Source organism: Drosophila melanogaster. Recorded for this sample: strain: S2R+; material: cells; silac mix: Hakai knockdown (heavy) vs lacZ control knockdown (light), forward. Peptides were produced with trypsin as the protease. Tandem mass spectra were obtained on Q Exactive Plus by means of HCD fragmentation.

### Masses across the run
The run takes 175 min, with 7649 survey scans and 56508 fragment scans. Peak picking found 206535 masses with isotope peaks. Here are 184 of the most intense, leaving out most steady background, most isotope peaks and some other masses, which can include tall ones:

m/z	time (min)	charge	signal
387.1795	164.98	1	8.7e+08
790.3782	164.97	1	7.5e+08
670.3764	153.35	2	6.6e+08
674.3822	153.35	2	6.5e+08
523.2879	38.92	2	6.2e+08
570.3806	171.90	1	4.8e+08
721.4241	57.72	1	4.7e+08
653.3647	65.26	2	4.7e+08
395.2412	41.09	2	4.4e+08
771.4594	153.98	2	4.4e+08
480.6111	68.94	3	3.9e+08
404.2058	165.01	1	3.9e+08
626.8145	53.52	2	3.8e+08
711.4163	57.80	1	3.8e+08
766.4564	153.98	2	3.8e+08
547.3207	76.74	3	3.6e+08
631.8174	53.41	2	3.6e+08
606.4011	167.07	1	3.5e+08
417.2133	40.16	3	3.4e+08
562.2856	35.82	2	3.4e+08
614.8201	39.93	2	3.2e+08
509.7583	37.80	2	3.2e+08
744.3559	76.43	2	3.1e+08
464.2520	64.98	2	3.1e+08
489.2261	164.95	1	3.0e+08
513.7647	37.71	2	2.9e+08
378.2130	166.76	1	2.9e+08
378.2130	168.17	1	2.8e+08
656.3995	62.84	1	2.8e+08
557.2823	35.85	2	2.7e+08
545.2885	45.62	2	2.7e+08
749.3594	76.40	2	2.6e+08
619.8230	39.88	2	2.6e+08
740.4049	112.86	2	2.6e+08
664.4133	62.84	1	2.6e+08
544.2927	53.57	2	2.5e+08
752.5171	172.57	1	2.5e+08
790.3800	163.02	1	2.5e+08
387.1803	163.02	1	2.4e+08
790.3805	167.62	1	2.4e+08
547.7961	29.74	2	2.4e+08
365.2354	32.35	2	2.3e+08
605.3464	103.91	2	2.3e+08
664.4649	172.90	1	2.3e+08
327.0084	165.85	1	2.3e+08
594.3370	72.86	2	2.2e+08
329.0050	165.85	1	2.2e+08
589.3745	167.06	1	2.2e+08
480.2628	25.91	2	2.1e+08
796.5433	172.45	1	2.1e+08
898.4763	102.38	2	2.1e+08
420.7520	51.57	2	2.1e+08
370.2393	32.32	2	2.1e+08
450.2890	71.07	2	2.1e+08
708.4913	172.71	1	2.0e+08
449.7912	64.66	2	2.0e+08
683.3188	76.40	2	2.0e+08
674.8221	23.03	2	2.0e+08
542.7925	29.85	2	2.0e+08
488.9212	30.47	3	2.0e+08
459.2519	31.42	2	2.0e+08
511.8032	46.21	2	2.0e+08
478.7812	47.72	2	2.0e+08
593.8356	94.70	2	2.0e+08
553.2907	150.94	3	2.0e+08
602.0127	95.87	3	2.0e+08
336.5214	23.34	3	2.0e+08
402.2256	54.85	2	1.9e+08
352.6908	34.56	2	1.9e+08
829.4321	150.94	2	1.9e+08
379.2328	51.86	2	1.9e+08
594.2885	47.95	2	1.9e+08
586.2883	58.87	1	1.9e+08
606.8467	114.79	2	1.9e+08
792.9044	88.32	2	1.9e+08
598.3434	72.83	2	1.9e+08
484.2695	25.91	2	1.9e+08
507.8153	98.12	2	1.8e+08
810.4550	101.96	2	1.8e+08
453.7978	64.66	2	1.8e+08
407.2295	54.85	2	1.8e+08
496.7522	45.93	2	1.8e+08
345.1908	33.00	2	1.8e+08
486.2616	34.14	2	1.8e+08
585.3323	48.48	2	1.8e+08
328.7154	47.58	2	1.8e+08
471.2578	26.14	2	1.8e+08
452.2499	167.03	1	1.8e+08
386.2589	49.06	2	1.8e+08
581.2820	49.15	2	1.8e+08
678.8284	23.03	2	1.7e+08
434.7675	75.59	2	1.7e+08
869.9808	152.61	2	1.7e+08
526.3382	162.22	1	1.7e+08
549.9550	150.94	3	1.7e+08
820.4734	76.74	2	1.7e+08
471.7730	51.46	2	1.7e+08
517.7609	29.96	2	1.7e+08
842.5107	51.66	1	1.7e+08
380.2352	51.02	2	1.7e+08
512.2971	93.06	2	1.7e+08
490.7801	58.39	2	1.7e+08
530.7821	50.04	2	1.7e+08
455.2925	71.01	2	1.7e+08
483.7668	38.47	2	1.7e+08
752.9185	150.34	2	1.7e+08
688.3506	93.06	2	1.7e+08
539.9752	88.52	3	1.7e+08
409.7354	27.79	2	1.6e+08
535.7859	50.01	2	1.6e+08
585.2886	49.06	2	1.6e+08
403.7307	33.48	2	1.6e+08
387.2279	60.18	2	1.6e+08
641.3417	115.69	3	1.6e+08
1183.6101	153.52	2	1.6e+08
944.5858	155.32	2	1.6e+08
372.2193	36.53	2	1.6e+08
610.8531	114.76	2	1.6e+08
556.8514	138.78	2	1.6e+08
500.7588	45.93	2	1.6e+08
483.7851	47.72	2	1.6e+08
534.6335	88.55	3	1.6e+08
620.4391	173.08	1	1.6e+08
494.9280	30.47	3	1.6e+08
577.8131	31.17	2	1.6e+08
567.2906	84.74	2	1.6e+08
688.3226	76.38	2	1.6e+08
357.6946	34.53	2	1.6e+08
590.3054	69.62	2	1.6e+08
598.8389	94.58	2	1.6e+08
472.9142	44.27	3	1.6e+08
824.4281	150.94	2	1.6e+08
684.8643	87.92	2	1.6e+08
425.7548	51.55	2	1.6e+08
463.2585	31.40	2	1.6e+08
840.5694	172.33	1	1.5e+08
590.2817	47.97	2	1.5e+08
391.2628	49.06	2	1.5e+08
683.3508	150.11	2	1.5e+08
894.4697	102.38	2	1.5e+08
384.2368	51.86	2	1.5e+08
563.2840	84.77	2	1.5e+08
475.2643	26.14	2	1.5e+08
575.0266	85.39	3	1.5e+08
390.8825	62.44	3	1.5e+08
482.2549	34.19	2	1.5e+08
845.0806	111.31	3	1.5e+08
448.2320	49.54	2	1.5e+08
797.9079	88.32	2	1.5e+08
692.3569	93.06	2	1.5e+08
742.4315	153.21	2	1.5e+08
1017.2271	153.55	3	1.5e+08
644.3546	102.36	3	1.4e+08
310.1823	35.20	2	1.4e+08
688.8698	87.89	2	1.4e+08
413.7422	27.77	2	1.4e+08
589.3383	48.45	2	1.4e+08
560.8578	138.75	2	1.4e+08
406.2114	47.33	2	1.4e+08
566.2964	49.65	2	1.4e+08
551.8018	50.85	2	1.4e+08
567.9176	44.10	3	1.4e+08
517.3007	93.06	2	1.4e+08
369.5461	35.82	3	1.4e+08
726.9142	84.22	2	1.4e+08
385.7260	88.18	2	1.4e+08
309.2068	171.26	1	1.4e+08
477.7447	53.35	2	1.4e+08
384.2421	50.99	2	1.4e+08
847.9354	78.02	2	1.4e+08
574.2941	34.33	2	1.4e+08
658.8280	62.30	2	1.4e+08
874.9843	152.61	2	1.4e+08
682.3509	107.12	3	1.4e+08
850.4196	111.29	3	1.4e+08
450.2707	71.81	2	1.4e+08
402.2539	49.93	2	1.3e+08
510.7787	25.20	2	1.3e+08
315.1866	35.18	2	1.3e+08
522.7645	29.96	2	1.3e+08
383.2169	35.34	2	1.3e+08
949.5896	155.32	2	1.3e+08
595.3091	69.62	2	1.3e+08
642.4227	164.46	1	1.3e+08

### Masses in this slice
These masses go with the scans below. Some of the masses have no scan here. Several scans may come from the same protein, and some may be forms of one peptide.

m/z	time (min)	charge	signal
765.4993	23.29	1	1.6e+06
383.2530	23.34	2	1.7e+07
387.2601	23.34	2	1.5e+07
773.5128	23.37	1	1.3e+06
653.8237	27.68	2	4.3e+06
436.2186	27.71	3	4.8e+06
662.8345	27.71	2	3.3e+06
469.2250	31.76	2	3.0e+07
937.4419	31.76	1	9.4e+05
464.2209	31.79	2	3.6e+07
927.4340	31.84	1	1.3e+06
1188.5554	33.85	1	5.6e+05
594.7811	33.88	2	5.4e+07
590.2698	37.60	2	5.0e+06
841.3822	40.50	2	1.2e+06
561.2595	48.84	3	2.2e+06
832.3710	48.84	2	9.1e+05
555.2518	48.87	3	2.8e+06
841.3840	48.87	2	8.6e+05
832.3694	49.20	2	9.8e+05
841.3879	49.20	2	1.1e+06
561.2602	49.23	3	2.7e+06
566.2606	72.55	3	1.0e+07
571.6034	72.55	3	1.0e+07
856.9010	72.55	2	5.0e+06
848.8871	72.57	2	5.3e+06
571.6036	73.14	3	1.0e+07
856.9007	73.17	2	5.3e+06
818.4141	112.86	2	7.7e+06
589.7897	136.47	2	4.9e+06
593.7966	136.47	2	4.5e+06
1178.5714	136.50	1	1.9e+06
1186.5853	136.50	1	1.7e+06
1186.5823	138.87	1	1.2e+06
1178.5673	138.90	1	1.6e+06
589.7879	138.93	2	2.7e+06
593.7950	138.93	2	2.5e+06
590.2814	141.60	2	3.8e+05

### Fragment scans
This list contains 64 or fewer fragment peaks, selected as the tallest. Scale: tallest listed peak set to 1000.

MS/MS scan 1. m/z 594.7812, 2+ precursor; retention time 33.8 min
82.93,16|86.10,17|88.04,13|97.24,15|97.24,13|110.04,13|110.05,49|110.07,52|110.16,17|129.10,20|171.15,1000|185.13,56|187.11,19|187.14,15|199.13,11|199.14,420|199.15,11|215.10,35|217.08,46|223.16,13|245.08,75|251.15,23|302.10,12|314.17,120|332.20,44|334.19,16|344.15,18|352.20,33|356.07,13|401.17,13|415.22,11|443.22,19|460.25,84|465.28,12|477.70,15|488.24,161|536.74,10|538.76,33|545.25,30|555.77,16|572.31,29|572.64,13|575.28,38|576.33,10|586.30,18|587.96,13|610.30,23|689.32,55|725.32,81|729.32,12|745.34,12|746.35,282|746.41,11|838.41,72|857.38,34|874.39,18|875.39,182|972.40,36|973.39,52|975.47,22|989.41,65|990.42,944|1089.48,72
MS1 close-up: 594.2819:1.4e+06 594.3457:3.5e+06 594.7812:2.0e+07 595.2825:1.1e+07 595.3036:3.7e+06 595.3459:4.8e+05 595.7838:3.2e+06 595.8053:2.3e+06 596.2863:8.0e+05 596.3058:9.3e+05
Plausible peptides:
  VVDEGNDQFR[Label:13C(6)15N(4)] (confidence 99%)
Protein: Replication protein A 70 kDa DNA-binding subunit (RPA1, Q24492)
Interpreted peaks: 171.15: a(2); 990.42: y(8); 199.14: b(2); 746.35: y(6); 875.39: y(7); 314.17: b(3); 460.25: y(3); 245.08: DE internal; 1089.48: y(9); 185.13: y(1); 689.32: y(5); 973.39: y(8)-NH3; 217.08: DE-CO internal; 332.20: y(2); 575.28: y(4); 972.40: y(8)-H2O; 215.10: VD internal; 545.25: y(9)²⁺; 187.11: VD-CO internal; 443.22: b(4); 344.15: VDE internal; 88.04: immonium D; 401.17: VDEG internal; 729.32: y(6)-NH3; 302.10: DEG internal; 415.22: a(4)

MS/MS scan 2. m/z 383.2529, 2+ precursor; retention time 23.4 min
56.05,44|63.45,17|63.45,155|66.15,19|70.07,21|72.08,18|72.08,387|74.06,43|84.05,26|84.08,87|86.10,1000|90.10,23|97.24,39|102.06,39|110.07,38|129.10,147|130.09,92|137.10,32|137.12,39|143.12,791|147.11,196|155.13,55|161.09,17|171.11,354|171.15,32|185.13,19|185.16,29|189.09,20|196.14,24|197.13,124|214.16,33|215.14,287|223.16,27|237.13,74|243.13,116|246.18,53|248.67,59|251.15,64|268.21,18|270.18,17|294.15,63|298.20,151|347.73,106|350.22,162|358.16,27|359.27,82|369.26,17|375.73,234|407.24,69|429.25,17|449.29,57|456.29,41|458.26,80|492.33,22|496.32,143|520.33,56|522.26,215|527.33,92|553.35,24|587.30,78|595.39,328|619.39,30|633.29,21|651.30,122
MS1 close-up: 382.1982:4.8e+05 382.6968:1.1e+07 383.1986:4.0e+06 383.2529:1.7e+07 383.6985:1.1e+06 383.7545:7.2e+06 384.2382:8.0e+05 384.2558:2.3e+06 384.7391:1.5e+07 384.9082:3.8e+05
Plausible peptides:
  AVVHIVK (confidence 99%)
Protein: Replication protein A 70 kDa DNA-binding subunit (RPA1, Q24492)
Interpreted peaks: 86.10: immonium L/I; 143.12: a(2); 72.08: immonium V; 171.11: b(2); 595.39: y(5); 147.11: y(1); 350.22: VHI internal; 298.20: y(5)²⁺; 129.10: y(1)-H2O; 496.32: y(4); 347.73: y(6)²⁺; 130.09: y(1)-NH3; 84.08: immonium K-NH3; 359.27: y(3); 237.13: VH internal; 407.24: b(4); 251.15: HI internal; 248.67: y(4)²⁺; 449.29: VVHI internal; 520.33: b(5); 246.18: y(2); 110.07: immonium H; 619.39: b(6); 223.16: HI-CO internal; 492.33: a(5); 270.18: b(3)

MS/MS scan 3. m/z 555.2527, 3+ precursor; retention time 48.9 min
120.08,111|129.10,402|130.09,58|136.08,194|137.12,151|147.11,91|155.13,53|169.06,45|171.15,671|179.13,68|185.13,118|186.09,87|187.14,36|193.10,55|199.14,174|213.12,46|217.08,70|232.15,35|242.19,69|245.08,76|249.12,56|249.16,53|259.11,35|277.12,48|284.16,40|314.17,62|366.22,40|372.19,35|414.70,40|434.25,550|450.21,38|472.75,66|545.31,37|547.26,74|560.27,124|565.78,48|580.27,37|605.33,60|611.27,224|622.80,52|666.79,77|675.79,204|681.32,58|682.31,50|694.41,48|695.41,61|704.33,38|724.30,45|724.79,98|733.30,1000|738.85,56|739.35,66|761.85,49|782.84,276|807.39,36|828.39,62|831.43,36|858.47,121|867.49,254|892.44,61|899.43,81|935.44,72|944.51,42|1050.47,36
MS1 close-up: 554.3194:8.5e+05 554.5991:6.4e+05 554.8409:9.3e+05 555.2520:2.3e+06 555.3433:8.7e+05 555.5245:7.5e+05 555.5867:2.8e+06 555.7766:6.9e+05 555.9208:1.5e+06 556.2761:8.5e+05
Against scan 1, the neutral mass is about 475.19 Da heavier. The peaks in common include scan 1's b(2) and b(3). Shifted by that mass, divided by the ion's charge: scan 1's y(2) to 807.39 (y(5) here), y(3) to 935.44 (y(6) here), y(4) to 1050.47 (y(7) here), y(9)²⁺ to 782.84 (y(12)²⁺ here).
Plausible peptides:
  VVDEGNDQFRC[Nethylmaleimide]EK (confidence 99%)
Protein: Replication protein A 70 kDa DNA-binding subunit (RPA1, Q24492)
Interpreted peaks: 733.30: y(11)²⁺; 171.15: a(2); 129.10: y(1)-H2O; 782.84: y(12)²⁺; 611.27: y(9)²⁺; 675.79: y(10)²⁺; 199.14: b(2); 120.08: immonium F; 724.79: y(11)-NH3²⁺; 147.11: y(1); 666.79: y(10)-H2O²⁺; 245.08: DE internal; 547.26: DQFR internal; 935.44: y(6); 217.08: DE-CO internal; 314.17: b(3); 130.09: y(1)-NH3; 724.30: y(11)-H2O²⁺; 807.39: y(5); 1050.47: y(7)

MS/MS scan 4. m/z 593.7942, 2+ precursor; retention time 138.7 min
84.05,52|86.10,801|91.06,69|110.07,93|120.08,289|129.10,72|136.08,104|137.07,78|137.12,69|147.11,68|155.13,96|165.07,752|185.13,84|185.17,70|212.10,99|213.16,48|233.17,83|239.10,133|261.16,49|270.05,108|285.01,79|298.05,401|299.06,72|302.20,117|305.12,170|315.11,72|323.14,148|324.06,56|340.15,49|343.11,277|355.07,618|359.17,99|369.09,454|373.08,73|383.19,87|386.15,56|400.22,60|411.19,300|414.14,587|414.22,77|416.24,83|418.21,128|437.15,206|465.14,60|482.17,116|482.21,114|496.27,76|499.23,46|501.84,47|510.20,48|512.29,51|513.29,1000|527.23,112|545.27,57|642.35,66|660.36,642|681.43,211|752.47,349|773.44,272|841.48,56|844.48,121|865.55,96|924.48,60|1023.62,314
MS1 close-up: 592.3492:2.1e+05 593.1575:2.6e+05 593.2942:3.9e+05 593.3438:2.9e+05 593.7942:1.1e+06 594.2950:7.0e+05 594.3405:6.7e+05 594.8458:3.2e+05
Plausible peptides:
  C[Nethylmaleimide]NALFPNFK[Label:13C(6)15N(2)] (confidence 99%)
Protein: Replication protein A 70 kDa DNA-binding subunit (RPA1, Q24492)
Interpreted peaks: 513.29: y(4); 86.10: immonium L/I; 660.36: y(5); 414.14: b(3); 120.08: immonium F; 343.11: b(2); 773.44: y(6); 844.48: y(7); 302.20: y(2); 527.23: b(4); 212.10: PN internal; 359.17: FPN internal; 155.13: y(1); 185.13: AL internal; 416.24: y(3); 233.17: LF-CO internal; 496.27: y(4)-NH3; 315.11: a(2); 137.12: y(1)-H2O; 386.15: a(3); 261.16: LF internal; 510.20: b(4)-NH3; 499.23: a(4)

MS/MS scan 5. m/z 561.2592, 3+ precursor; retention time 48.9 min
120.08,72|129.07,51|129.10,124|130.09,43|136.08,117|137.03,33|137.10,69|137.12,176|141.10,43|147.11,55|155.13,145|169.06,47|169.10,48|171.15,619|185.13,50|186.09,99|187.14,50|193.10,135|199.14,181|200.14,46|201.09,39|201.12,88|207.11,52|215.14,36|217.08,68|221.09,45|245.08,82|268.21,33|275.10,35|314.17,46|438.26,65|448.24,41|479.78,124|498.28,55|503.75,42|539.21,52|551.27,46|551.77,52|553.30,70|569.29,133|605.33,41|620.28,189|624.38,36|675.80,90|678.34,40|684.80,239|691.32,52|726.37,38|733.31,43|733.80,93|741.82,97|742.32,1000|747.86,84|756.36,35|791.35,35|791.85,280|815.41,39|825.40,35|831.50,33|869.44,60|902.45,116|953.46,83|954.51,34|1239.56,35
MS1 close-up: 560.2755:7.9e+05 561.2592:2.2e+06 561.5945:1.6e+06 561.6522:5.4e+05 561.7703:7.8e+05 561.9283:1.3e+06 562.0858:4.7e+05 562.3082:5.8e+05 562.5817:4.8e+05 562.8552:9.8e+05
Compared with scan 3, the neutral mass is about 18.02 Da heavier. Shared peaks include that scan's b(2) and b(3). Shifted by that mass, divided by the ion's charge: scan 3's y(5) to 825.40, y(6) to 953.46, y(9)²⁺ to 620.28, y(10)²⁺ to 684.80, y(11)²⁺ to 742.32.
Plausible peptides:
  VVDEGNDQFR[Label:13C(6)15N(4)]C[Nethylmaleimide]EK[Label:13C(6)15N(2)] (confidence 99%)
Protein: Replication protein A 70 kDa DNA-binding subunit (RPA1, Q24492)
Interpreted peaks: 742.32: y(11)²⁺; 171.15: a(2); 791.85: y(12)²⁺; 684.80: y(10)²⁺; 620.28: y(9)²⁺; 199.14: b(2); 137.12: y(1)-H2O; 155.13: y(1); 733.80: y(11)-NH3²⁺; 675.80: y(10)-H2O²⁺; 953.46: y(6); 245.08: DE internal; 120.08: immonium F; 217.08: DE-CO internal; 314.17: b(3); 733.31: y(11)-H2O²⁺; 678.34: y(4); 825.40: y(5); 1239.56: y(9)

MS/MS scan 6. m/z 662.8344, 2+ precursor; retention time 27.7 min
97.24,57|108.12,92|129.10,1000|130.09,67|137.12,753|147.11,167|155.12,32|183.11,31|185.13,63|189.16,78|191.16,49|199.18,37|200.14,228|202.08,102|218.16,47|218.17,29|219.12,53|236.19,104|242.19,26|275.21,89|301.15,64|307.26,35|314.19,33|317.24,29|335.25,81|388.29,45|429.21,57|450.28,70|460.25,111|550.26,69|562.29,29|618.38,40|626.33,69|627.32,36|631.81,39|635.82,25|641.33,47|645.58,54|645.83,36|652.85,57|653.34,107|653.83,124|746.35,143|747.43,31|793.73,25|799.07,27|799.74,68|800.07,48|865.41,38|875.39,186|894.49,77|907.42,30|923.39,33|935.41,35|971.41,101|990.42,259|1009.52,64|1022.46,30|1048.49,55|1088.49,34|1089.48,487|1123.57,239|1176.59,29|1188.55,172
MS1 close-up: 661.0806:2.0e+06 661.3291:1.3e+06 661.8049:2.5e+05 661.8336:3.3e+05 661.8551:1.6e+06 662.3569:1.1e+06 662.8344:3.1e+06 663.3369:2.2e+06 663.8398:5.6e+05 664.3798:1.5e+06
Compared with scan 1, this peptide measures about 136.11 Da heavier. Recurring here: scan 1's y(1), y(3), y(6), y(7), y(8) and y(9). Moved by the same mass: scan 1's b(2) to 335.25 (b(3) here), b(3) to 450.28 (b(4) here).
Plausible peptides:
  K[Label:13C(6)15N(2)]VVDEGNDQFR[Label:13C(6)15N(4)] (confidence 99%)
Protein: Replication protein A 70 kDa DNA-binding subunit (RPA1, Q24492)
Interpreted peaks: 1089.48: y(9); 990.42: y(8); 875.39: y(7); 1188.55: y(10); 746.35: y(6); 653.83: prec-H2O²⁺; 460.25: y(3); 236.19: b(2); 335.25: b(3); 450.28: b(4); 185.13: y(1); 865.41: b(8); 307.26: a(3); 314.19: y(2)-H2O; 317.24: b(3)-H2O; 218.17: b(2)-H2O

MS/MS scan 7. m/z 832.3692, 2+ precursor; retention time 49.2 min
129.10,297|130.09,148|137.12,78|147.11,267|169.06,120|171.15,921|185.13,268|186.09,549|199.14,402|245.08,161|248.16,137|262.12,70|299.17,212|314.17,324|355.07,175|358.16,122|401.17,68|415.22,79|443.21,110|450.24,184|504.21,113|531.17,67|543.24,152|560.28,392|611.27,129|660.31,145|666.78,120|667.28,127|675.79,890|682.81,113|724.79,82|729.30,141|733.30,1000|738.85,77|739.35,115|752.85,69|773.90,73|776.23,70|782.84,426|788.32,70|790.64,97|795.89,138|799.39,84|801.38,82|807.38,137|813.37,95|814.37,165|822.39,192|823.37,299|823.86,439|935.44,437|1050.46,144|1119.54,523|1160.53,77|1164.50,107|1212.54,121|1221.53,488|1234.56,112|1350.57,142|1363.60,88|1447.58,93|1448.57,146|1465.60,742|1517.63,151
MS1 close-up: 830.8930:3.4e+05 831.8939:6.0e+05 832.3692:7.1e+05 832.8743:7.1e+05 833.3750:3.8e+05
Same neutral mass as scan 3, in a different charge state and at about the same time. Recurring here: scan 3's y(1), y(5), y(6), y(7), y(9)²⁺, y(10)²⁺, y(11)²⁺ and y(12)²⁺.
Plausible peptides:
  VVDEGNDQFRC[Nethylmaleimide]EK (confidence 90%)
Protein: Replication protein A 70 kDa DNA-binding subunit (RPA1, Q24492)
Interpreted peaks: 733.30: y(11)²⁺; 171.15: a(2); 675.79: y(10)²⁺; 1465.60: y(11); 1221.53: y(9); 823.86: prec-NH3²⁺; 935.44: y(6); 782.84: y(12)²⁺; 199.14: b(2); 314.17: b(3); 823.37: prec-H2O²⁺; 129.10: y(1)-H2O; 147.11: y(1); 245.08: DE internal; 1517.63: b(12); 130.09: y(1)-NH3; 1448.57: y(11)-NH3; 660.31: y(4); 1050.46: y(7); 1350.57: y(10); 729.30: b(7); 807.38: y(5); 611.27: y(9)²⁺; 667.28: y(10)-NH3²⁺; 666.78: y(10)-H2O²⁺; 504.21: y(3); 443.21: b(4); 1164.50: y(8); 1447.58: y(11)-H2O; 724.79: y(11)-NH3²⁺; 415.22: a(4); 1160.53: b(10); 401.17: VDEG internal

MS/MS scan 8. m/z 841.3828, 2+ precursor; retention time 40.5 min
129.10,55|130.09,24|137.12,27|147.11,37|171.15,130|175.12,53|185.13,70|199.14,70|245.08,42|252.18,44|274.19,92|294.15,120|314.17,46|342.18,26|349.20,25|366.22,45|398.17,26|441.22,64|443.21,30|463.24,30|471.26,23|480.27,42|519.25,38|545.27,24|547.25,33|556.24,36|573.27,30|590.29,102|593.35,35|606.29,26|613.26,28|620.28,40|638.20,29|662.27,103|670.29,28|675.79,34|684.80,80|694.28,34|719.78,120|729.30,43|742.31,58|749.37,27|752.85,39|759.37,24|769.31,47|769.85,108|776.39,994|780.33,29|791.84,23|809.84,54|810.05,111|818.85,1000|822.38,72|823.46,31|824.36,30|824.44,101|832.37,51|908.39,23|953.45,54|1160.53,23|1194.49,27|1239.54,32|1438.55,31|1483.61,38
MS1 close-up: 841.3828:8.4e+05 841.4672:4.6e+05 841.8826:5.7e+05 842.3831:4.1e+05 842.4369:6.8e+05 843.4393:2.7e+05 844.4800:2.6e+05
Plausible peptides:
  VVDEGNDQFR[Label:13C(6)15N(4)]C[Nethylmaleimide]EK[Label:13C(6)15N(2)] (confidence 35%)
  another sequence or form (confidence 65%)
Protein: Replication protein A 70 kDa DNA-binding subunit (RPA1, Q24492), if the peptide is right
Interpreted peaks: 171.15: a(2); 684.80: y(10)²⁺; 199.14: b(2); 742.31: y(11)²⁺; 953.45: y(6); 832.37: prec-H2O²⁺; 314.17: b(3); 729.30: b(7); 620.28: y(9)²⁺; 1483.61: y(11); 675.79: y(10)-H2O²⁺; 1239.54: y(9); 443.21: b(4); 137.12: y(1)-H2O; 791.84: y(12)²⁺

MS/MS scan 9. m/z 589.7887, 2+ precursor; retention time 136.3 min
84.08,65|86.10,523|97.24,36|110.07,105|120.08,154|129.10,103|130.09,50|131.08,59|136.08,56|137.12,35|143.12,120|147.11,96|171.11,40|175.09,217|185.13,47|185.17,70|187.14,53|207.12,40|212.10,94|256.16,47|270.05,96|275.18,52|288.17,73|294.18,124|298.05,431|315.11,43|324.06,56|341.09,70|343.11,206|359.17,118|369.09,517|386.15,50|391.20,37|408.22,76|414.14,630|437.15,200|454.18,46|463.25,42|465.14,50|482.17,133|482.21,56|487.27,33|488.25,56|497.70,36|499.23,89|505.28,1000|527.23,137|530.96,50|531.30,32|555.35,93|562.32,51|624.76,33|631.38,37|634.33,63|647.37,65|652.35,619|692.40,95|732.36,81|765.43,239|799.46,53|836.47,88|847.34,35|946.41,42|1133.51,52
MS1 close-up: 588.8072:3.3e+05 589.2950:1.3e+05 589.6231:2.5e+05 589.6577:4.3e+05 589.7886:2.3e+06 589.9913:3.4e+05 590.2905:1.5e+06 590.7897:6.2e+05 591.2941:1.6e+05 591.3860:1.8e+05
Compared with scan 4, this peptide measures about 8.01 Da lighter. Recurring here: that scan's b(2), b(3) and b(4). Shifted by that mass: scan 4's y(1) to 147.11, y(2) to 294.18, y(3) to 408.22, y(4) to 505.28, y(5) to 652.35.
Plausible peptides:
  C[Nethylmaleimide]NALFPNFK (confidence 99%)
Protein: Replication protein A 70 kDa DNA-binding subunit (RPA1, Q24492)
Interpreted peaks: 505.28: y(4); 414.14: b(3); 652.35: y(5); 86.10: immonium L/I; 765.43: y(6); 343.11: b(2); 120.08: immonium F; 527.23: b(4); 294.18: y(2); 359.17: FPN internal; 129.10: y(1)-H2O; 147.11: y(1); 212.10: PN internal; 499.23: a(4); 836.47: y(7); 408.22: y(3); 84.08: immonium K-NH3; 488.25: y(4)-NH3; 130.09: y(1)-NH3; 386.15: a(3); 185.13: AL internal; 315.11: a(2); 391.20: y(3)-NH3; 487.27: y(4)-H2O

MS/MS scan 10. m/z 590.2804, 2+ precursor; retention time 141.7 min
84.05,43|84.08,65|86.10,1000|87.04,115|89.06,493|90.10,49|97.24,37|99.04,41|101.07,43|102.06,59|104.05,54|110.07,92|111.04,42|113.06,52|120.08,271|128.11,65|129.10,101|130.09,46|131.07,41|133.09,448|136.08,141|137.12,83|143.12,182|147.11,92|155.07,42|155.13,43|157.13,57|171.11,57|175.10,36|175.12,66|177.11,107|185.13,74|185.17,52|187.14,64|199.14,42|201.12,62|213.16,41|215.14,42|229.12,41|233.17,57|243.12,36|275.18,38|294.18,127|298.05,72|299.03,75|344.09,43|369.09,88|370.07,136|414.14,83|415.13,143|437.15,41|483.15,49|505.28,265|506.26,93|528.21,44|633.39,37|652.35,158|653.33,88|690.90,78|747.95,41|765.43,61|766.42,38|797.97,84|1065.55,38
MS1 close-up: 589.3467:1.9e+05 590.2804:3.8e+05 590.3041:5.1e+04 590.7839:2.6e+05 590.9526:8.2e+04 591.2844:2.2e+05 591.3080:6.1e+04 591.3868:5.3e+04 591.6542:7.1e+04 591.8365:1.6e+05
Compared with scan 9, the neutral mass is about 0.98 Da heavier. Recurring here: scan 9's y(1), y(2), y(4), y(5) and y(6). Moved by the same mass: scan 9's b(2) to 344.09, b(3) to 415.13, b(4) to 528.21.
Plausible peptides:
  C[Nethylmaleimide]N[Deamidated]ALFPNFK (confidence 99%)
Protein: Replication protein A 70 kDa DNA-binding subunit (RPA1, Q24492)
Interpreted peaks: 86.10: immonium L/I; 120.08: immonium F; 505.28: y(4); 652.35: y(5); 415.13: b(3); 294.18: y(2); 129.10: y(1)-H2O; 147.11: y(1); 84.08: immonium K-NH3; 765.43: y(6); 130.09: y(1)-NH3; 528.21: b(4); 344.09: b(2)

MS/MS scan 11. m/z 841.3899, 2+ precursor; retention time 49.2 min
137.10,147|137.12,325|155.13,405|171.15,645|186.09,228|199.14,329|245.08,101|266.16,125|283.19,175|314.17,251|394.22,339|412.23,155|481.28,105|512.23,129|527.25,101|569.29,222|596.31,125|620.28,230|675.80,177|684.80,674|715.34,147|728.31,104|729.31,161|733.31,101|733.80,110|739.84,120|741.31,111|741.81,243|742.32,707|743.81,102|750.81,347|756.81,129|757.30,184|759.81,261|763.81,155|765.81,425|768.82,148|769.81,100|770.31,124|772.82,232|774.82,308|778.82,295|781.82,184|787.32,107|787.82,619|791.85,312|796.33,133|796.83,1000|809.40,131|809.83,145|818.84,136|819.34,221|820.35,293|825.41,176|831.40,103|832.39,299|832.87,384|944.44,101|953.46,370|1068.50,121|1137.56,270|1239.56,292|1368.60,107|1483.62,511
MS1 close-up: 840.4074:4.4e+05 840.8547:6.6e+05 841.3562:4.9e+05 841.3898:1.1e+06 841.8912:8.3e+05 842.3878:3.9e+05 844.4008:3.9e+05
The same neutral mass as scan 5, in a different charge state and at about the same time. The peaks in common include scan 5's y(1), y(5), y(6), y(9), y(9)²⁺, y(10)²⁺, y(11)²⁺ and y(12)²⁺.
Plausible peptides:
  VVDEGNDQFR[Label:13C(6)15N(4)]C[Nethylmaleimide]EK[Label:13C(6)15N(2)] (confidence 99%)
Protein: Replication protein A 70 kDa DNA-binding subunit (RPA1, Q24492)
Interpreted peaks: 742.32: y(11)²⁺; 684.80: y(10)²⁺; 171.15: a(2); 1483.62: y(11); 155.13: y(1); 832.87: prec-NH3²⁺; 953.46: y(6); 199.14: b(2); 137.12: y(1)-H2O; 791.85: y(12)²⁺; 832.39: prec-H2O²⁺; 1239.56: y(9); 314.17: b(3); 620.28: y(9)²⁺; 675.80: y(10)-H2O²⁺; 825.41: y(5); 729.31: b(7); 512.23: y(3); 266.16: y(2)-H2O; 1068.50: y(7); 733.80: y(11)-NH3²⁺; 1368.60: y(10); 245.08: DE internal; 733.31: y(11)-H2O²⁺

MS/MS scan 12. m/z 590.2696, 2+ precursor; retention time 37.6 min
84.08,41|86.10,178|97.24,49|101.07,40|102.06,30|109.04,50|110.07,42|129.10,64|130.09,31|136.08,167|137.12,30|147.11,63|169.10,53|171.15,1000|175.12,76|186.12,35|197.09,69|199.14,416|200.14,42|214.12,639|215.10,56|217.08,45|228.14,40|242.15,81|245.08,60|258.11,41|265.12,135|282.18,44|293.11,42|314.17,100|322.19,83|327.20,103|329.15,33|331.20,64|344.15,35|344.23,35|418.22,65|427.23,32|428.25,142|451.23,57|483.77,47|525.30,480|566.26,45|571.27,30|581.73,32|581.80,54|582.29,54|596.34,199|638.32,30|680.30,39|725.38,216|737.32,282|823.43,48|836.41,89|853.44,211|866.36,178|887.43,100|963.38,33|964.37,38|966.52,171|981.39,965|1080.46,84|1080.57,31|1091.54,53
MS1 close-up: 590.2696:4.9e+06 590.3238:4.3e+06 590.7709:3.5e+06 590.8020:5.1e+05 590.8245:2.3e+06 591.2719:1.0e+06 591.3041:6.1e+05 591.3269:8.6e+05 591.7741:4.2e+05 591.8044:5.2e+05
Compared with scan 1, the neutral mass is about 9.02 Da lighter. Recurring here: that scan's b(2) and b(3). Moved by the same mass: scan 1's y(3) to 451.23, y(4) to 566.26, y(5) to 680.30, y(6) to 737.32, y(7) to 866.36.
Plausible peptides:
  VVDEGNDQ[Deamidated]FR (confidence 99%)
Protein: Replication protein A 70 kDa DNA-binding subunit (RPA1, Q24492)
Interpreted peaks: 171.15: a(2); 981.39: y(8); 199.14: b(2); 737.32: y(6); 866.36: y(7); 314.17: b(3); 1080.46: y(9); 322.19: y(2); 175.12: y(1); 245.08: DE internal; 451.23: y(3); 215.10: VD internal; 566.26: y(4); 217.08: DE-CO internal; 680.30: y(5); 964.37: y(8)-NH3; 344.15: VDE internal; 963.38: y(8)-H2O; 102.06: immonium E

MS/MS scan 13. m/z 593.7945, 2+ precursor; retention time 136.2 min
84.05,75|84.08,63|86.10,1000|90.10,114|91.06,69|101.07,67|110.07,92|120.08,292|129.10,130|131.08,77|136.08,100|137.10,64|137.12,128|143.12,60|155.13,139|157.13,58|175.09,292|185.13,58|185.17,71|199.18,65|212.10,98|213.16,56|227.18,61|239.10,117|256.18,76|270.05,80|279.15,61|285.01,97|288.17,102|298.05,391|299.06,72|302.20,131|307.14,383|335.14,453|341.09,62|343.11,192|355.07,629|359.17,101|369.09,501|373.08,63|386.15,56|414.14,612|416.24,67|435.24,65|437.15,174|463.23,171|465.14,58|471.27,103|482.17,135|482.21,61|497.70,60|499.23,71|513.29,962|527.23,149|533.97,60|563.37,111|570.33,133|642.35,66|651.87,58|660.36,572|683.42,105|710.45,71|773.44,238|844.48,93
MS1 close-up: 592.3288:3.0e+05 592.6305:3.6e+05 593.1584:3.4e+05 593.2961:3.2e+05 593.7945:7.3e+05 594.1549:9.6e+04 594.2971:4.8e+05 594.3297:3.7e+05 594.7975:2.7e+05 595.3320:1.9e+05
Same precursor as scan 4, but 3 min earlier. Recurring here: that scan's b(4), y(1), y(2), y(3), y(4), y(5), y(6) and y(7).
Plausible peptides:
  C[Nethylmaleimide]NALFPNFK[Label:13C(6)15N(2)] (confidence 99%)
Protein: Replication protein A 70 kDa DNA-binding subunit (RPA1, Q24492)
Interpreted peaks: 86.10: immonium L/I; 513.29: y(4); 414.14: b(3); 660.36: y(5); 120.08: immonium F; 773.44: y(6); 343.11: b(2); 527.23: b(4); 155.13: y(1); 302.20: y(2); 137.12: y(1)-H2O; 359.17: FPN internal; 212.10: PN internal; 844.48: y(7); 499.23: a(4); 416.24: y(3); 157.13: AL-CO internal; 185.13: AL internal; 386.15: a(3)

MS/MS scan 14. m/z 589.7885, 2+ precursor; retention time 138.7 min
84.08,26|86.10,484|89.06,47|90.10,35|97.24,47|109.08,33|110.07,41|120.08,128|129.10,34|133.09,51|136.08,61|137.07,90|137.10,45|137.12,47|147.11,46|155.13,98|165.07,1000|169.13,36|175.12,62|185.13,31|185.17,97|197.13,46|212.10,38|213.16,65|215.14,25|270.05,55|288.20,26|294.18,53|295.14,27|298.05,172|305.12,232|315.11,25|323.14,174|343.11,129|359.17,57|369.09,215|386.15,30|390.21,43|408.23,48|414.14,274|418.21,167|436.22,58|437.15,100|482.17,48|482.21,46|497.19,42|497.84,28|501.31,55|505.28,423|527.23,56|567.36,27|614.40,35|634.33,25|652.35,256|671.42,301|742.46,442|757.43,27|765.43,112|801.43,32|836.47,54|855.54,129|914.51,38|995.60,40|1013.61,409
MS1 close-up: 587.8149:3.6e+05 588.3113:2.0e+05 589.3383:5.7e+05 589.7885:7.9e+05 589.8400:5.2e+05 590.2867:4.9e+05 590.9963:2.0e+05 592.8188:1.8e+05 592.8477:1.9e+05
The same precursor as scan 9, but 2 min later. Recurring here: scan 9's b(4), y(1), y(2), y(3), y(4), y(5), y(6) and y(7).
Plausible peptides:
  C[Nethylmaleimide]NALFPNFK (confidence 99%)
Protein: Replication protein A 70 kDa DNA-binding subunit (RPA1, Q24492)
Interpreted peaks: 86.10: immonium L/I; 505.28: y(4); 414.14: b(3); 652.35: y(5); 343.11: b(2); 120.08: immonium F; 765.43: y(6); 359.17: FPN internal; 527.23: b(4); 836.47: y(7); 294.18: y(2); 408.23: y(3); 147.11: y(1); 390.21: y(3)-H2O; 129.10: y(1)-H2O; 386.15: a(3); 84.08: immonium K-NH3; 315.11: a(2)

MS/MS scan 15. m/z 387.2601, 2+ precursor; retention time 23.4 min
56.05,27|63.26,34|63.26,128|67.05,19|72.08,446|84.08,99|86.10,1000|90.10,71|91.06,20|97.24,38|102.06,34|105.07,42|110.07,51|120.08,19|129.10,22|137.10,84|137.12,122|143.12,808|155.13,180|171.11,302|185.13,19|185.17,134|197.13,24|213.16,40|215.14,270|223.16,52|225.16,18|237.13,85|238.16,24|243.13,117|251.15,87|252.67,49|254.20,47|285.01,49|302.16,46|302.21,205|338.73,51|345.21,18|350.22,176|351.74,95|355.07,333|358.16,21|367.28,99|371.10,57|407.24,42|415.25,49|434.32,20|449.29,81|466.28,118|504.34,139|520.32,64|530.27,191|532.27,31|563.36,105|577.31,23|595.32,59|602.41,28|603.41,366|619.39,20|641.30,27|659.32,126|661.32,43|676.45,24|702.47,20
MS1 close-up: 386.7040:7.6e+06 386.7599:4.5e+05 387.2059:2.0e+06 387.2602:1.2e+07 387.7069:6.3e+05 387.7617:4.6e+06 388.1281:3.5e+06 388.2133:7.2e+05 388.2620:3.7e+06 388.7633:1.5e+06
Against scan 2, this peptide measures about 8.01 Da heavier. Shared peaks include that scan's b(2), b(4), b(5) and b(6). Moved by the same mass, divided by the ion's charge: that scan's y(1) to 155.13, y(2) to 254.20, y(3) to 367.28, y(4) to 504.34, y(4)²⁺ to 252.67.
Plausible peptides:
  AVVHIVK[Label:13C(6)15N(2)] (confidence 99%)
Protein: Replication protein A 70 kDa DNA-binding subunit (RPA1, Q24492)
Interpreted peaks: 86.10: immonium L/I; 143.12: a(2); 72.08: immonium V; 603.41: y(5); 171.11: b(2); 302.21: y(5)²⁺; 155.13: y(1); 350.22: VHI internal; 504.34: y(4); 185.17: IV-CO internal; 137.12: y(1)-H2O; 367.28: y(3); 351.74: y(6)²⁺; 251.15: HI internal; 237.13: VH internal; 449.29: VVHI internal; 520.32: b(5); 223.16: HI-CO internal; 110.07: immonium H; 252.67: y(4)²⁺; 254.20: y(2); 407.24: b(4); 213.16: IV internal; 702.47: y(6); 619.39: b(6)

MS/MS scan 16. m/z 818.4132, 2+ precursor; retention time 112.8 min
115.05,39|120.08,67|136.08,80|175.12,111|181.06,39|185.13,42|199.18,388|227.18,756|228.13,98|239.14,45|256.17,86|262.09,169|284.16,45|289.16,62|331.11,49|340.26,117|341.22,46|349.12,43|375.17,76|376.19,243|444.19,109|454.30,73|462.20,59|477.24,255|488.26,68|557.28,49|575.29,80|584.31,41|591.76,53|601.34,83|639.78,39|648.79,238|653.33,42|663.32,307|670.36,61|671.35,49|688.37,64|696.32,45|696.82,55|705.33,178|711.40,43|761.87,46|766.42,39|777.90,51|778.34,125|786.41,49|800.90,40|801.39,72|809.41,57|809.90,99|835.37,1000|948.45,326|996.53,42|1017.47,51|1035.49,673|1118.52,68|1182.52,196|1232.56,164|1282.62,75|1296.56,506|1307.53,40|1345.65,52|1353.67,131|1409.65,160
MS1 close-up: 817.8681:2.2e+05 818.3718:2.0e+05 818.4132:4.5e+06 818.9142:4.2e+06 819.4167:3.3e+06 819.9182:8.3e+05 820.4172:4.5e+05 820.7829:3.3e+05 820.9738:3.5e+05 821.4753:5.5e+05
Plausible peptides:
  LLINM[Oxidation]SIGDWTSNR (confidence 99%)
Protein: Replication protein A 70 kDa DNA-binding subunit (RPA1, Q24492)
Interpreted peaks: 835.37: y(7); 227.18: b(2); 1035.49: y(9); 1296.56: y(11); 199.18: a(2); 948.45: y(8); 663.32: y(5); 477.24: y(4); 376.19: y(3); 648.79: y(11)²⁺; 1182.52: y(10); 705.33: y(12)²⁺; 262.09: NM[Oxidation] internal; 1232.56: y(11)-CH4SO; 1409.65: y(12); 778.34: y(6); 340.26: b(3); 175.12: y(1); 809.90: prec-NH3²⁺; 228.13: IN internal; 601.34: b(5); 375.17: INM[Oxidation] internal; 454.30: b(4); 488.26: LINM[Oxidation] internal; 1118.52: y(10)-CH4SO; 688.37: b(6); 289.16: y(2); 670.36: b(6)-H2O; 462.20: INM[Oxidation]S internal; 809.41: prec-H2O²⁺; 696.82: y(12)-NH3²⁺; 591.76: y(10)²⁺; 1345.65: y(12)-CH4SO; 1017.47: y(9)-H2O; 786.41: prec-CH4SO²⁺; 671.35: b(6)-NH3; 331.11: NM[Oxidation]S-H2O internal; 341.22: LIN internal; 761.87: y(13)²⁺; 696.32: y(12)-H2O²⁺; 349.12: NM[Oxidation]S internal; 584.31: b(5)-NH3; 639.78: y(11)-H2O²⁺

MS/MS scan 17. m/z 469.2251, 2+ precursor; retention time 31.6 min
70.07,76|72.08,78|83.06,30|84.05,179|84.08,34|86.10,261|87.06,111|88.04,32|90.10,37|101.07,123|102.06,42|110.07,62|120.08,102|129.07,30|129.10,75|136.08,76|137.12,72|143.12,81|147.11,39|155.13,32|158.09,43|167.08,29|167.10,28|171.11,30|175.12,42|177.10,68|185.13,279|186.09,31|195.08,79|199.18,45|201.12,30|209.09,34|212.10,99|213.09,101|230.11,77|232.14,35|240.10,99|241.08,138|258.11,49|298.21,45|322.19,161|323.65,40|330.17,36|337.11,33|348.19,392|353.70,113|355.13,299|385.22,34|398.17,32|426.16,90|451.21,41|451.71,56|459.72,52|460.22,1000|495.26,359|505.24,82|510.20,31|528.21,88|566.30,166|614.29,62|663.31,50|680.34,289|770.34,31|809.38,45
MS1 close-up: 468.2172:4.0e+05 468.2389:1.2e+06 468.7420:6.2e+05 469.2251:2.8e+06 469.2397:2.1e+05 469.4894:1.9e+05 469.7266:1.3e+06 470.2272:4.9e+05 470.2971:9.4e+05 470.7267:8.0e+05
Plausible peptides:
  QENAFYR[Label:13C(6)15N(4)] (confidence 99%)
Protein: Replication protein A 70 kDa DNA-binding subunit (RPA1, Q24492)
Interpreted peaks: 460.22: prec-H2O²⁺; 348.19: y(2); 495.26: y(3); 355.13: b(3)-NH3; 680.34: y(5); 185.13: y(1); 84.05: immonium E-H2O; 566.30: y(4); 241.08: b(2)-NH3; 101.07: a(1); 87.06: immonium N; 120.08: immonium F; 240.10: b(2)-H2O; 426.16: b(4)-NH3; 230.11: a(2); 136.08: immonium Y; 663.31: y(5)-NH3; 258.11: b(2); 809.38: y(6); 158.09: NA-CO internal; 102.06: immonium E; 186.09: NA internal

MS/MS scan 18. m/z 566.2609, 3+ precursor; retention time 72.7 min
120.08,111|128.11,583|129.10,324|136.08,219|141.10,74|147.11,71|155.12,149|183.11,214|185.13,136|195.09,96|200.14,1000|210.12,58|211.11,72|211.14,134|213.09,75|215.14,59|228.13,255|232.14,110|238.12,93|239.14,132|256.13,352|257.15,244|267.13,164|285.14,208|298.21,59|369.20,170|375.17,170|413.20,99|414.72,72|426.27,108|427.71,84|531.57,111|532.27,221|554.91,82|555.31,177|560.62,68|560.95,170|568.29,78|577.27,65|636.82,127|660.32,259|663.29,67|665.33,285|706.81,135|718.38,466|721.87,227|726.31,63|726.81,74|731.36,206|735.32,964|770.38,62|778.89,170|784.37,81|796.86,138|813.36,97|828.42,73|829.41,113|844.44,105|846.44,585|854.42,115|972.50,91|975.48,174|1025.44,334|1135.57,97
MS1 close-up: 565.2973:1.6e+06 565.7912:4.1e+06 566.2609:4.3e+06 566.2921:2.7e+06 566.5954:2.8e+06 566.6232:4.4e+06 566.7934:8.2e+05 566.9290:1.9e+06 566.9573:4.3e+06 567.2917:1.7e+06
Plausible peptides:
  NLGSGDKPDYFQC[Nethylmaleimide]K (confidence 99%)
Protein: Replication protein A 70 kDa DNA-binding subunit (RPA1, Q24492)
Interpreted peaks: 200.14: a(2); 735.32: y(12)²⁺; 1025.44: y(7); 129.10: y(1)-H2O; 228.13: b(2); 136.08: immonium Y; 375.17: y(2); 706.81: y(11)²⁺; 120.08: immonium F; 813.36: y(5); 726.81: y(12)-NH3²⁺; 211.11: b(2)-NH3; 147.11: y(1); 663.29: y(10)²⁺; 577.27: y(8)²⁺; 210.12: b(2)-H2O

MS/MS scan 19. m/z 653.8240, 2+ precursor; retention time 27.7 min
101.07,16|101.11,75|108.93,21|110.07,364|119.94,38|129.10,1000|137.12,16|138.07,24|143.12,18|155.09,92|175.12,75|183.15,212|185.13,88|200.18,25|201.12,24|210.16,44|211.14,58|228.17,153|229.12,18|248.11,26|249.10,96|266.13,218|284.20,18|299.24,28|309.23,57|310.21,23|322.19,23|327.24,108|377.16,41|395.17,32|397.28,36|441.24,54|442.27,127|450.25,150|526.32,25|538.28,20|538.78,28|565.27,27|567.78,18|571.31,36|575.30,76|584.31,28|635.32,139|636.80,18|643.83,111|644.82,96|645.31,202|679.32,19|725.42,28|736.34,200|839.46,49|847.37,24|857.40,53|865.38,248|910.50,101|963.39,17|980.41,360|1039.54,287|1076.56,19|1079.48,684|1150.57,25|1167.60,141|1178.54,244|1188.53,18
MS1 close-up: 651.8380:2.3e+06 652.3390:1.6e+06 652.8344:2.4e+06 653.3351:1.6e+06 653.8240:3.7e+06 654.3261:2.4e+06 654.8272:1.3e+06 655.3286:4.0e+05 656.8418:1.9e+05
Plausible peptides:
  KVVDEGNDQFR (confidence 99%)
Protein: Replication protein A 70 kDa DNA-binding subunit (RPA1, Q24492)
Interpreted peaks: 1079.48: y(9); 980.41: y(8); 865.38: y(7); 1178.54: y(10); 645.31: prec-NH3²⁺; 736.34: y(6); 228.17: b(2); 450.25: y(3); 442.27: b(4); 327.24: b(3); 644.82: prec-H2O²⁺; 101.11: a(1); 175.12: y(1); 211.14: b(2)-NH3; 309.23: b(3)-H2O; 857.40: b(8); 210.16: b(2)-H2O; 571.31: b(5); 299.24: a(3); 565.27: y(4); 200.18: a(2); 847.37: y(7)-H2O; 322.19: y(2); 310.21: b(3)-NH3; 679.32: y(5); 963.39: y(8)-NH3; 101.07: immonium Q

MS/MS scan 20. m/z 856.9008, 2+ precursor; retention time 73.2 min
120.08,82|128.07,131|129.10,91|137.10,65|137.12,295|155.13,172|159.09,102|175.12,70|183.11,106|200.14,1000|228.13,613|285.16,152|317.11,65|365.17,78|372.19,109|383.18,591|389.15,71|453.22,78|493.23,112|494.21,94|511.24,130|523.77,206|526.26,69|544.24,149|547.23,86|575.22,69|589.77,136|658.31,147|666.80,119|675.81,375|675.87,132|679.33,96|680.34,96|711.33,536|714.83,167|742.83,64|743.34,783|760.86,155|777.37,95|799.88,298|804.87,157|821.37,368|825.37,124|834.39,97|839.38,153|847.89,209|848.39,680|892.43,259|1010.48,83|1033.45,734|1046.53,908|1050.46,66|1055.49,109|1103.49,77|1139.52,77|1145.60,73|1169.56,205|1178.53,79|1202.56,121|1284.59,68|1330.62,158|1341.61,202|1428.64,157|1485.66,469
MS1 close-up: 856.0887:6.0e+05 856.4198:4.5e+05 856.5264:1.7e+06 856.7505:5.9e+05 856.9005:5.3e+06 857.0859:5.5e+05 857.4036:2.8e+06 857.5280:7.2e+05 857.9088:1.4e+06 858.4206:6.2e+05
Against scan 18, this peptide measures about 16.03 Da heavier. Shared peaks include that scan's b(2). Moved by the same mass, divided by the ion's charge: that scan's y(11)²⁺ to 714.83, y(12)²⁺ to 743.34.
Plausible peptides:
  NLGSGDK[Label:13C(6)15N(2)]PDYFQC[Nethylmaleimide]K[Label:13C(6)15N(2)] (confidence 99%)
Protein: Replication protein A 70 kDa DNA-binding subunit (RPA1, Q24492)
Interpreted peaks: 200.14: a(2); 743.34: y(12)²⁺; 1033.45: y(7); 848.39: prec-NH3²⁺; 228.13: b(2); 383.18: y(2); 1485.66: y(12); 821.37: y(5); 799.88: y(13)²⁺; 137.12: y(1)-H2O; 892.43: b(9); 847.89: prec-H2O²⁺; 1169.56: y(8); 1341.61: y(10); 155.13: y(1); 714.83: y(11)²⁺; 1330.62: b(12); 1428.64: y(11); 285.16: b(3); 544.24: b(6); 658.31: y(4); 511.24: y(3); 1202.56: b(11); 493.23: y(3)-H2O; 372.19: b(4); 1055.49: b(10); 680.34: b(7); 494.21: y(3)-NH3; 120.08: immonium F; 365.17: y(2)-H2O; 1284.59: y(9); 317.11: GSGD internal

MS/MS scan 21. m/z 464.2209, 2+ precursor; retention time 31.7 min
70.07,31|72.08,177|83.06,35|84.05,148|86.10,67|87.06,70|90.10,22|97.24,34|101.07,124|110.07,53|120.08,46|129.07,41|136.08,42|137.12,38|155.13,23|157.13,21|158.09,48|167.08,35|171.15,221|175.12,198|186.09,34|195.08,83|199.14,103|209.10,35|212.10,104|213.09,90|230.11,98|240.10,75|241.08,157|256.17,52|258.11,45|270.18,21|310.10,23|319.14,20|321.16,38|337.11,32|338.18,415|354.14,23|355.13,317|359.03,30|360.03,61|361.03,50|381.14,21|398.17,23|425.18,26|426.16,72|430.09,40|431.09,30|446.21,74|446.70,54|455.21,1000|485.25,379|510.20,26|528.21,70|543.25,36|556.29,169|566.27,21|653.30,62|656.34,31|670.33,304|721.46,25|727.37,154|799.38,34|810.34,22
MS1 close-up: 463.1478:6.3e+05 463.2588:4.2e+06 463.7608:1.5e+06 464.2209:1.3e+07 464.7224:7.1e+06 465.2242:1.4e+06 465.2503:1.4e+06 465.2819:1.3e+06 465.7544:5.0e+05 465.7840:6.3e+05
Compared with scan 17, the neutral mass is about 10.01 Da lighter. Shared peaks include scan 17's b(2). Shifted by that mass: that scan's y(1) to 175.12, y(2) to 338.18, y(3) to 485.25, y(4) to 556.29, y(5) to 670.33.
Plausible peptides:
  QENAFYR (confidence 99%)
Protein: Replication protein A 70 kDa DNA-binding subunit (RPA1, Q24492)
Interpreted peaks: 455.21: prec-H2O²⁺; 338.18: y(2); 485.25: y(3); 355.13: b(3)-NH3; 670.33: y(5); 175.12: y(1); 556.29: y(4); 241.08: b(2)-NH3; 84.05: immonium E-H2O; 101.07: a(1); 230.11: a(2); 240.10: b(2)-H2O; 426.16: b(4)-NH3; 87.06: immonium N; 653.30: y(5)-NH3; 158.09: y(1)-NH3; 120.08: immonium F; 258.11: b(2); 136.08: immonium Y; 321.16: y(2)-NH3; 799.38: y(6); 186.09: NA internal; 425.18: b(4)-H2O; 354.14: b(3)-H2O

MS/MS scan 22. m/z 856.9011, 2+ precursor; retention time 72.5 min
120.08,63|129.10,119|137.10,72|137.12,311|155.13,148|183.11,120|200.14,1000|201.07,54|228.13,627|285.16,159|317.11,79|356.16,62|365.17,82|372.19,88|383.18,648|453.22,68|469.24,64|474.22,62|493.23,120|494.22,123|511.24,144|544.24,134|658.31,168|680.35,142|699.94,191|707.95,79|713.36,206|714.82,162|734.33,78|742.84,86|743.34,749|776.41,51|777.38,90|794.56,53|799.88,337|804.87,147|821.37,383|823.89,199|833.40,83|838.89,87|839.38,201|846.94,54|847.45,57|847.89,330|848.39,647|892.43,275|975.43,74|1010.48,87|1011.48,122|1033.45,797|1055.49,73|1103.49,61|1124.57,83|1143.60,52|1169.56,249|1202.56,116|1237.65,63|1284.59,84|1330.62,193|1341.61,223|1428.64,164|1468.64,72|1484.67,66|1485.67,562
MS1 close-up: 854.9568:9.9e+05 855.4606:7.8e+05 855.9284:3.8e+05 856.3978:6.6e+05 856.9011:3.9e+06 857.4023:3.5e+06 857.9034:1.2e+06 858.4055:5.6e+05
The same precursor as scan 20. Shared peaks include scan 20's y(8), y(9), y(10), y(11), y(11)²⁺, y(12), y(12)²⁺ and y(13)²⁺.
Plausible peptides:
  NLGSGDK[Label:13C(6)15N(2)]PDYFQC[Nethylmaleimide]K[Label:13C(6)15N(2)] (confidence 99%)
Protein: Replication protein A 70 kDa DNA-binding subunit (RPA1, Q24492)
Interpreted peaks: 200.14: a(2); 1033.45: y(7); 743.34: y(12)²⁺; 383.18: y(2); 848.39: prec-NH3²⁺; 228.13: b(2); 1485.67: y(12); 821.37: y(5); 799.88: y(13)²⁺; 847.89: prec-H2O²⁺; 137.12: y(1)-H2O; 892.43: b(9); 1169.56: y(8); 1341.61: y(10); 1330.62: b(12); 658.31: y(4); 1428.64: y(11); 714.82: y(11)²⁺; 285.16: b(3); 155.13: y(1); 511.24: y(3); 680.35: b(7); 544.24: b(6); 494.22: y(3)-NH3; 493.23: y(3)-H2O; 1202.56: b(11); 372.19: b(4); 1284.59: y(9); 365.17: y(2)-H2O; 317.11: GSGD internal; 734.33: y(12)-H2O²⁺; 1055.49: b(10); 1468.64: y(12)-NH3; 120.08: immonium F

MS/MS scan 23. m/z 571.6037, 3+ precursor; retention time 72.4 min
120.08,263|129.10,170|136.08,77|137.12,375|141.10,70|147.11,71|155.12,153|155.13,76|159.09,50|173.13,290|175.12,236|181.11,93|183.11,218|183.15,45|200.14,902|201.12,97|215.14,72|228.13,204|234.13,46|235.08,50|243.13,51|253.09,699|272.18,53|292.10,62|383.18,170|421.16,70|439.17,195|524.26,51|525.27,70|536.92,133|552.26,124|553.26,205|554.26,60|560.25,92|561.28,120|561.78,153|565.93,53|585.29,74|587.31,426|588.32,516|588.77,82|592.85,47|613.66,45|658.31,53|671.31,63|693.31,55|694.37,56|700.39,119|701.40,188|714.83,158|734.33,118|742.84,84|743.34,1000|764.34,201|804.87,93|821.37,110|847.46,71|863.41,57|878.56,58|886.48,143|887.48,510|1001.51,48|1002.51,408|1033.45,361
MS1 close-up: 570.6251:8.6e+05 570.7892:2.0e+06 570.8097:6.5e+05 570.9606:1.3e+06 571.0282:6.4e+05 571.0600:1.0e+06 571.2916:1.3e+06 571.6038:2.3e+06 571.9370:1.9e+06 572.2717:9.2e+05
Same neutral mass as scan 22, in a different charge state and at about the same time. The peaks in common include scan 22's b(2), y(1), y(2), y(4), y(5), y(7), y(11)²⁺ and y(12)²⁺.
Plausible peptides:
  NLGSGDK[Label:13C(6)15N(2)]PDYFQC[Nethylmaleimide]K[Label:13C(6)15N(2)] (confidence 99%)
Protein: Replication protein A 70 kDa DNA-binding subunit (RPA1, Q24492)
Interpreted peaks: 743.34: y(12)²⁺; 200.14: a(2); 137.12: y(1)-H2O; 1033.45: y(7); 120.08: immonium F; 228.13: b(2); 383.18: y(2); 714.83: y(11)²⁺; 734.33: y(12)-H2O²⁺; 821.37: y(5); 136.08: immonium Y; 155.13: y(1); 585.29: y(8)²⁺; 671.31: y(10)²⁺; 565.93: prec-NH3³⁺; 658.31: y(4)

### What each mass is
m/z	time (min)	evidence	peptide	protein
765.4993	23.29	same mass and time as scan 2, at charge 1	AVVHIVK	RPA1
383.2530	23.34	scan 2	AVVHIVK	RPA1
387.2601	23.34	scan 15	AVVHIVK[Label:13C(6)15N(2)]	RPA1
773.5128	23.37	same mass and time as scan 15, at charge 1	AVVHIVK[Label:13C(6)15N(2)]	RPA1
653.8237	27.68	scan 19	KVVDEGNDQFR	RPA1
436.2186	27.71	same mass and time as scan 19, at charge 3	KVVDEGNDQFR	RPA1
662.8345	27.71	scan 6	K[Label:13C(6)15N(2)]VVDEGNDQFR[Label:13C(6)15N(4)]	RPA1
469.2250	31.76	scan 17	QENAFYR[Label:13C(6)15N(4)]	RPA1
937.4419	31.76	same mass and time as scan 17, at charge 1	QENAFYR[Label:13C(6)15N(4)]	RPA1
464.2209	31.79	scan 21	QENAFYR	RPA1
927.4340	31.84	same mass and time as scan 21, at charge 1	QENAFYR	RPA1
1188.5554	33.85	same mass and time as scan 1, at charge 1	VVDEGNDQFR[Label:13C(6)15N(4)]	RPA1
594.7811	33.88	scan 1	VVDEGNDQFR[Label:13C(6)15N(4)]	RPA1
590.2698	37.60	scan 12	VVDEGNDQ[Deamidated]FR	RPA1
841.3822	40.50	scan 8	VVDEGNDQFR[Label:13C(6)15N(4)]C[Nethylmaleimide]EK[Label:13C(6)15N(2)] (only a guess)	RPA1, if the peptide is right
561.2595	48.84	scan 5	VVDEGNDQFR[Label:13C(6)15N(4)]C[Nethylmaleimide]EK[Label:13C(6)15N(2)]	RPA1
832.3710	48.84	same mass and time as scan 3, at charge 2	VVDEGNDQFRC[Nethylmaleimide]EK	RPA1
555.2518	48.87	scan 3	VVDEGNDQFRC[Nethylmaleimide]EK	RPA1
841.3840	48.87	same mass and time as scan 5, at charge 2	VVDEGNDQFR[Label:13C(6)15N(4)]C[Nethylmaleimide]EK[Label:13C(6)15N(2)]	RPA1
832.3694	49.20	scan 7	VVDEGNDQFRC[Nethylmaleimide]EK	RPA1
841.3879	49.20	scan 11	VVDEGNDQFR[Label:13C(6)15N(4)]C[Nethylmaleimide]EK[Label:13C(6)15N(2)]	RPA1
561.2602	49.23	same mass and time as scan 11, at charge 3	VVDEGNDQFR[Label:13C(6)15N(4)]C[Nethylmaleimide]EK[Label:13C(6)15N(2)]	RPA1
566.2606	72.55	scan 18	NLGSGDKPDYFQC[Nethylmaleimide]K	RPA1
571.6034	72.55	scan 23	NLGSGDK[Label:13C(6)15N(2)]PDYFQC[Nethylmaleimide]K[Label:13C(6)15N(2)]	RPA1
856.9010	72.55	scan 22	NLGSGDK[Label:13C(6)15N(2)]PDYFQC[Nethylmaleimide]K[Label:13C(6)15N(2)]	RPA1
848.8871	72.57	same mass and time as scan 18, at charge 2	NLGSGDKPDYFQC[Nethylmaleimide]K	RPA1
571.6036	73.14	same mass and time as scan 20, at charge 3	NLGSGDK[Label:13C(6)15N(2)]PDYFQC[Nethylmaleimide]K[Label:13C(6)15N(2)]	RPA1
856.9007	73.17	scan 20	NLGSGDK[Label:13C(6)15N(2)]PDYFQC[Nethylmaleimide]K[Label:13C(6)15N(2)]	RPA1
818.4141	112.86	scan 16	LLINM[Oxidation]SIGDWTSNR	RPA1
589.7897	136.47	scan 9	C[Nethylmaleimide]NALFPNFK	RPA1
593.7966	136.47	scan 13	C[Nethylmaleimide]NALFPNFK[Label:13C(6)15N(2)]	RPA1
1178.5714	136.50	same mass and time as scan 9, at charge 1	C[Nethylmaleimide]NALFPNFK	RPA1
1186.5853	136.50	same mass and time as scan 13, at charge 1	C[Nethylmaleimide]NALFPNFK[Label:13C(6)15N(2)]	RPA1
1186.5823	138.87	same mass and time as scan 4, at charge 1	C[Nethylmaleimide]NALFPNFK[Label:13C(6)15N(2)]	RPA1
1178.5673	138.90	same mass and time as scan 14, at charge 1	C[Nethylmaleimide]NALFPNFK	RPA1
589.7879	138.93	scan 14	C[Nethylmaleimide]NALFPNFK	RPA1
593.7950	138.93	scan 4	C[Nethylmaleimide]NALFPNFK[Label:13C(6)15N(2)]	RPA1
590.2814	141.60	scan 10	C[Nethylmaleimide]N[Deamidated]ALFPNFK	RPA1

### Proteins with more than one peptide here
- Scans 1, 2, 3, 4, 5, 6, 7, 9, 10, 11, 12, 13, 14, 15, 16, 17, 18, 19, 20, 21, 22 and 23: 8 peptides of Replication protein A 70 kDa DNA-binding subunit (RPA1, Q24492). These scans cover residues 435-462, 472-494 and 497-510 of its 603 residues. Scan 8 may belong here too.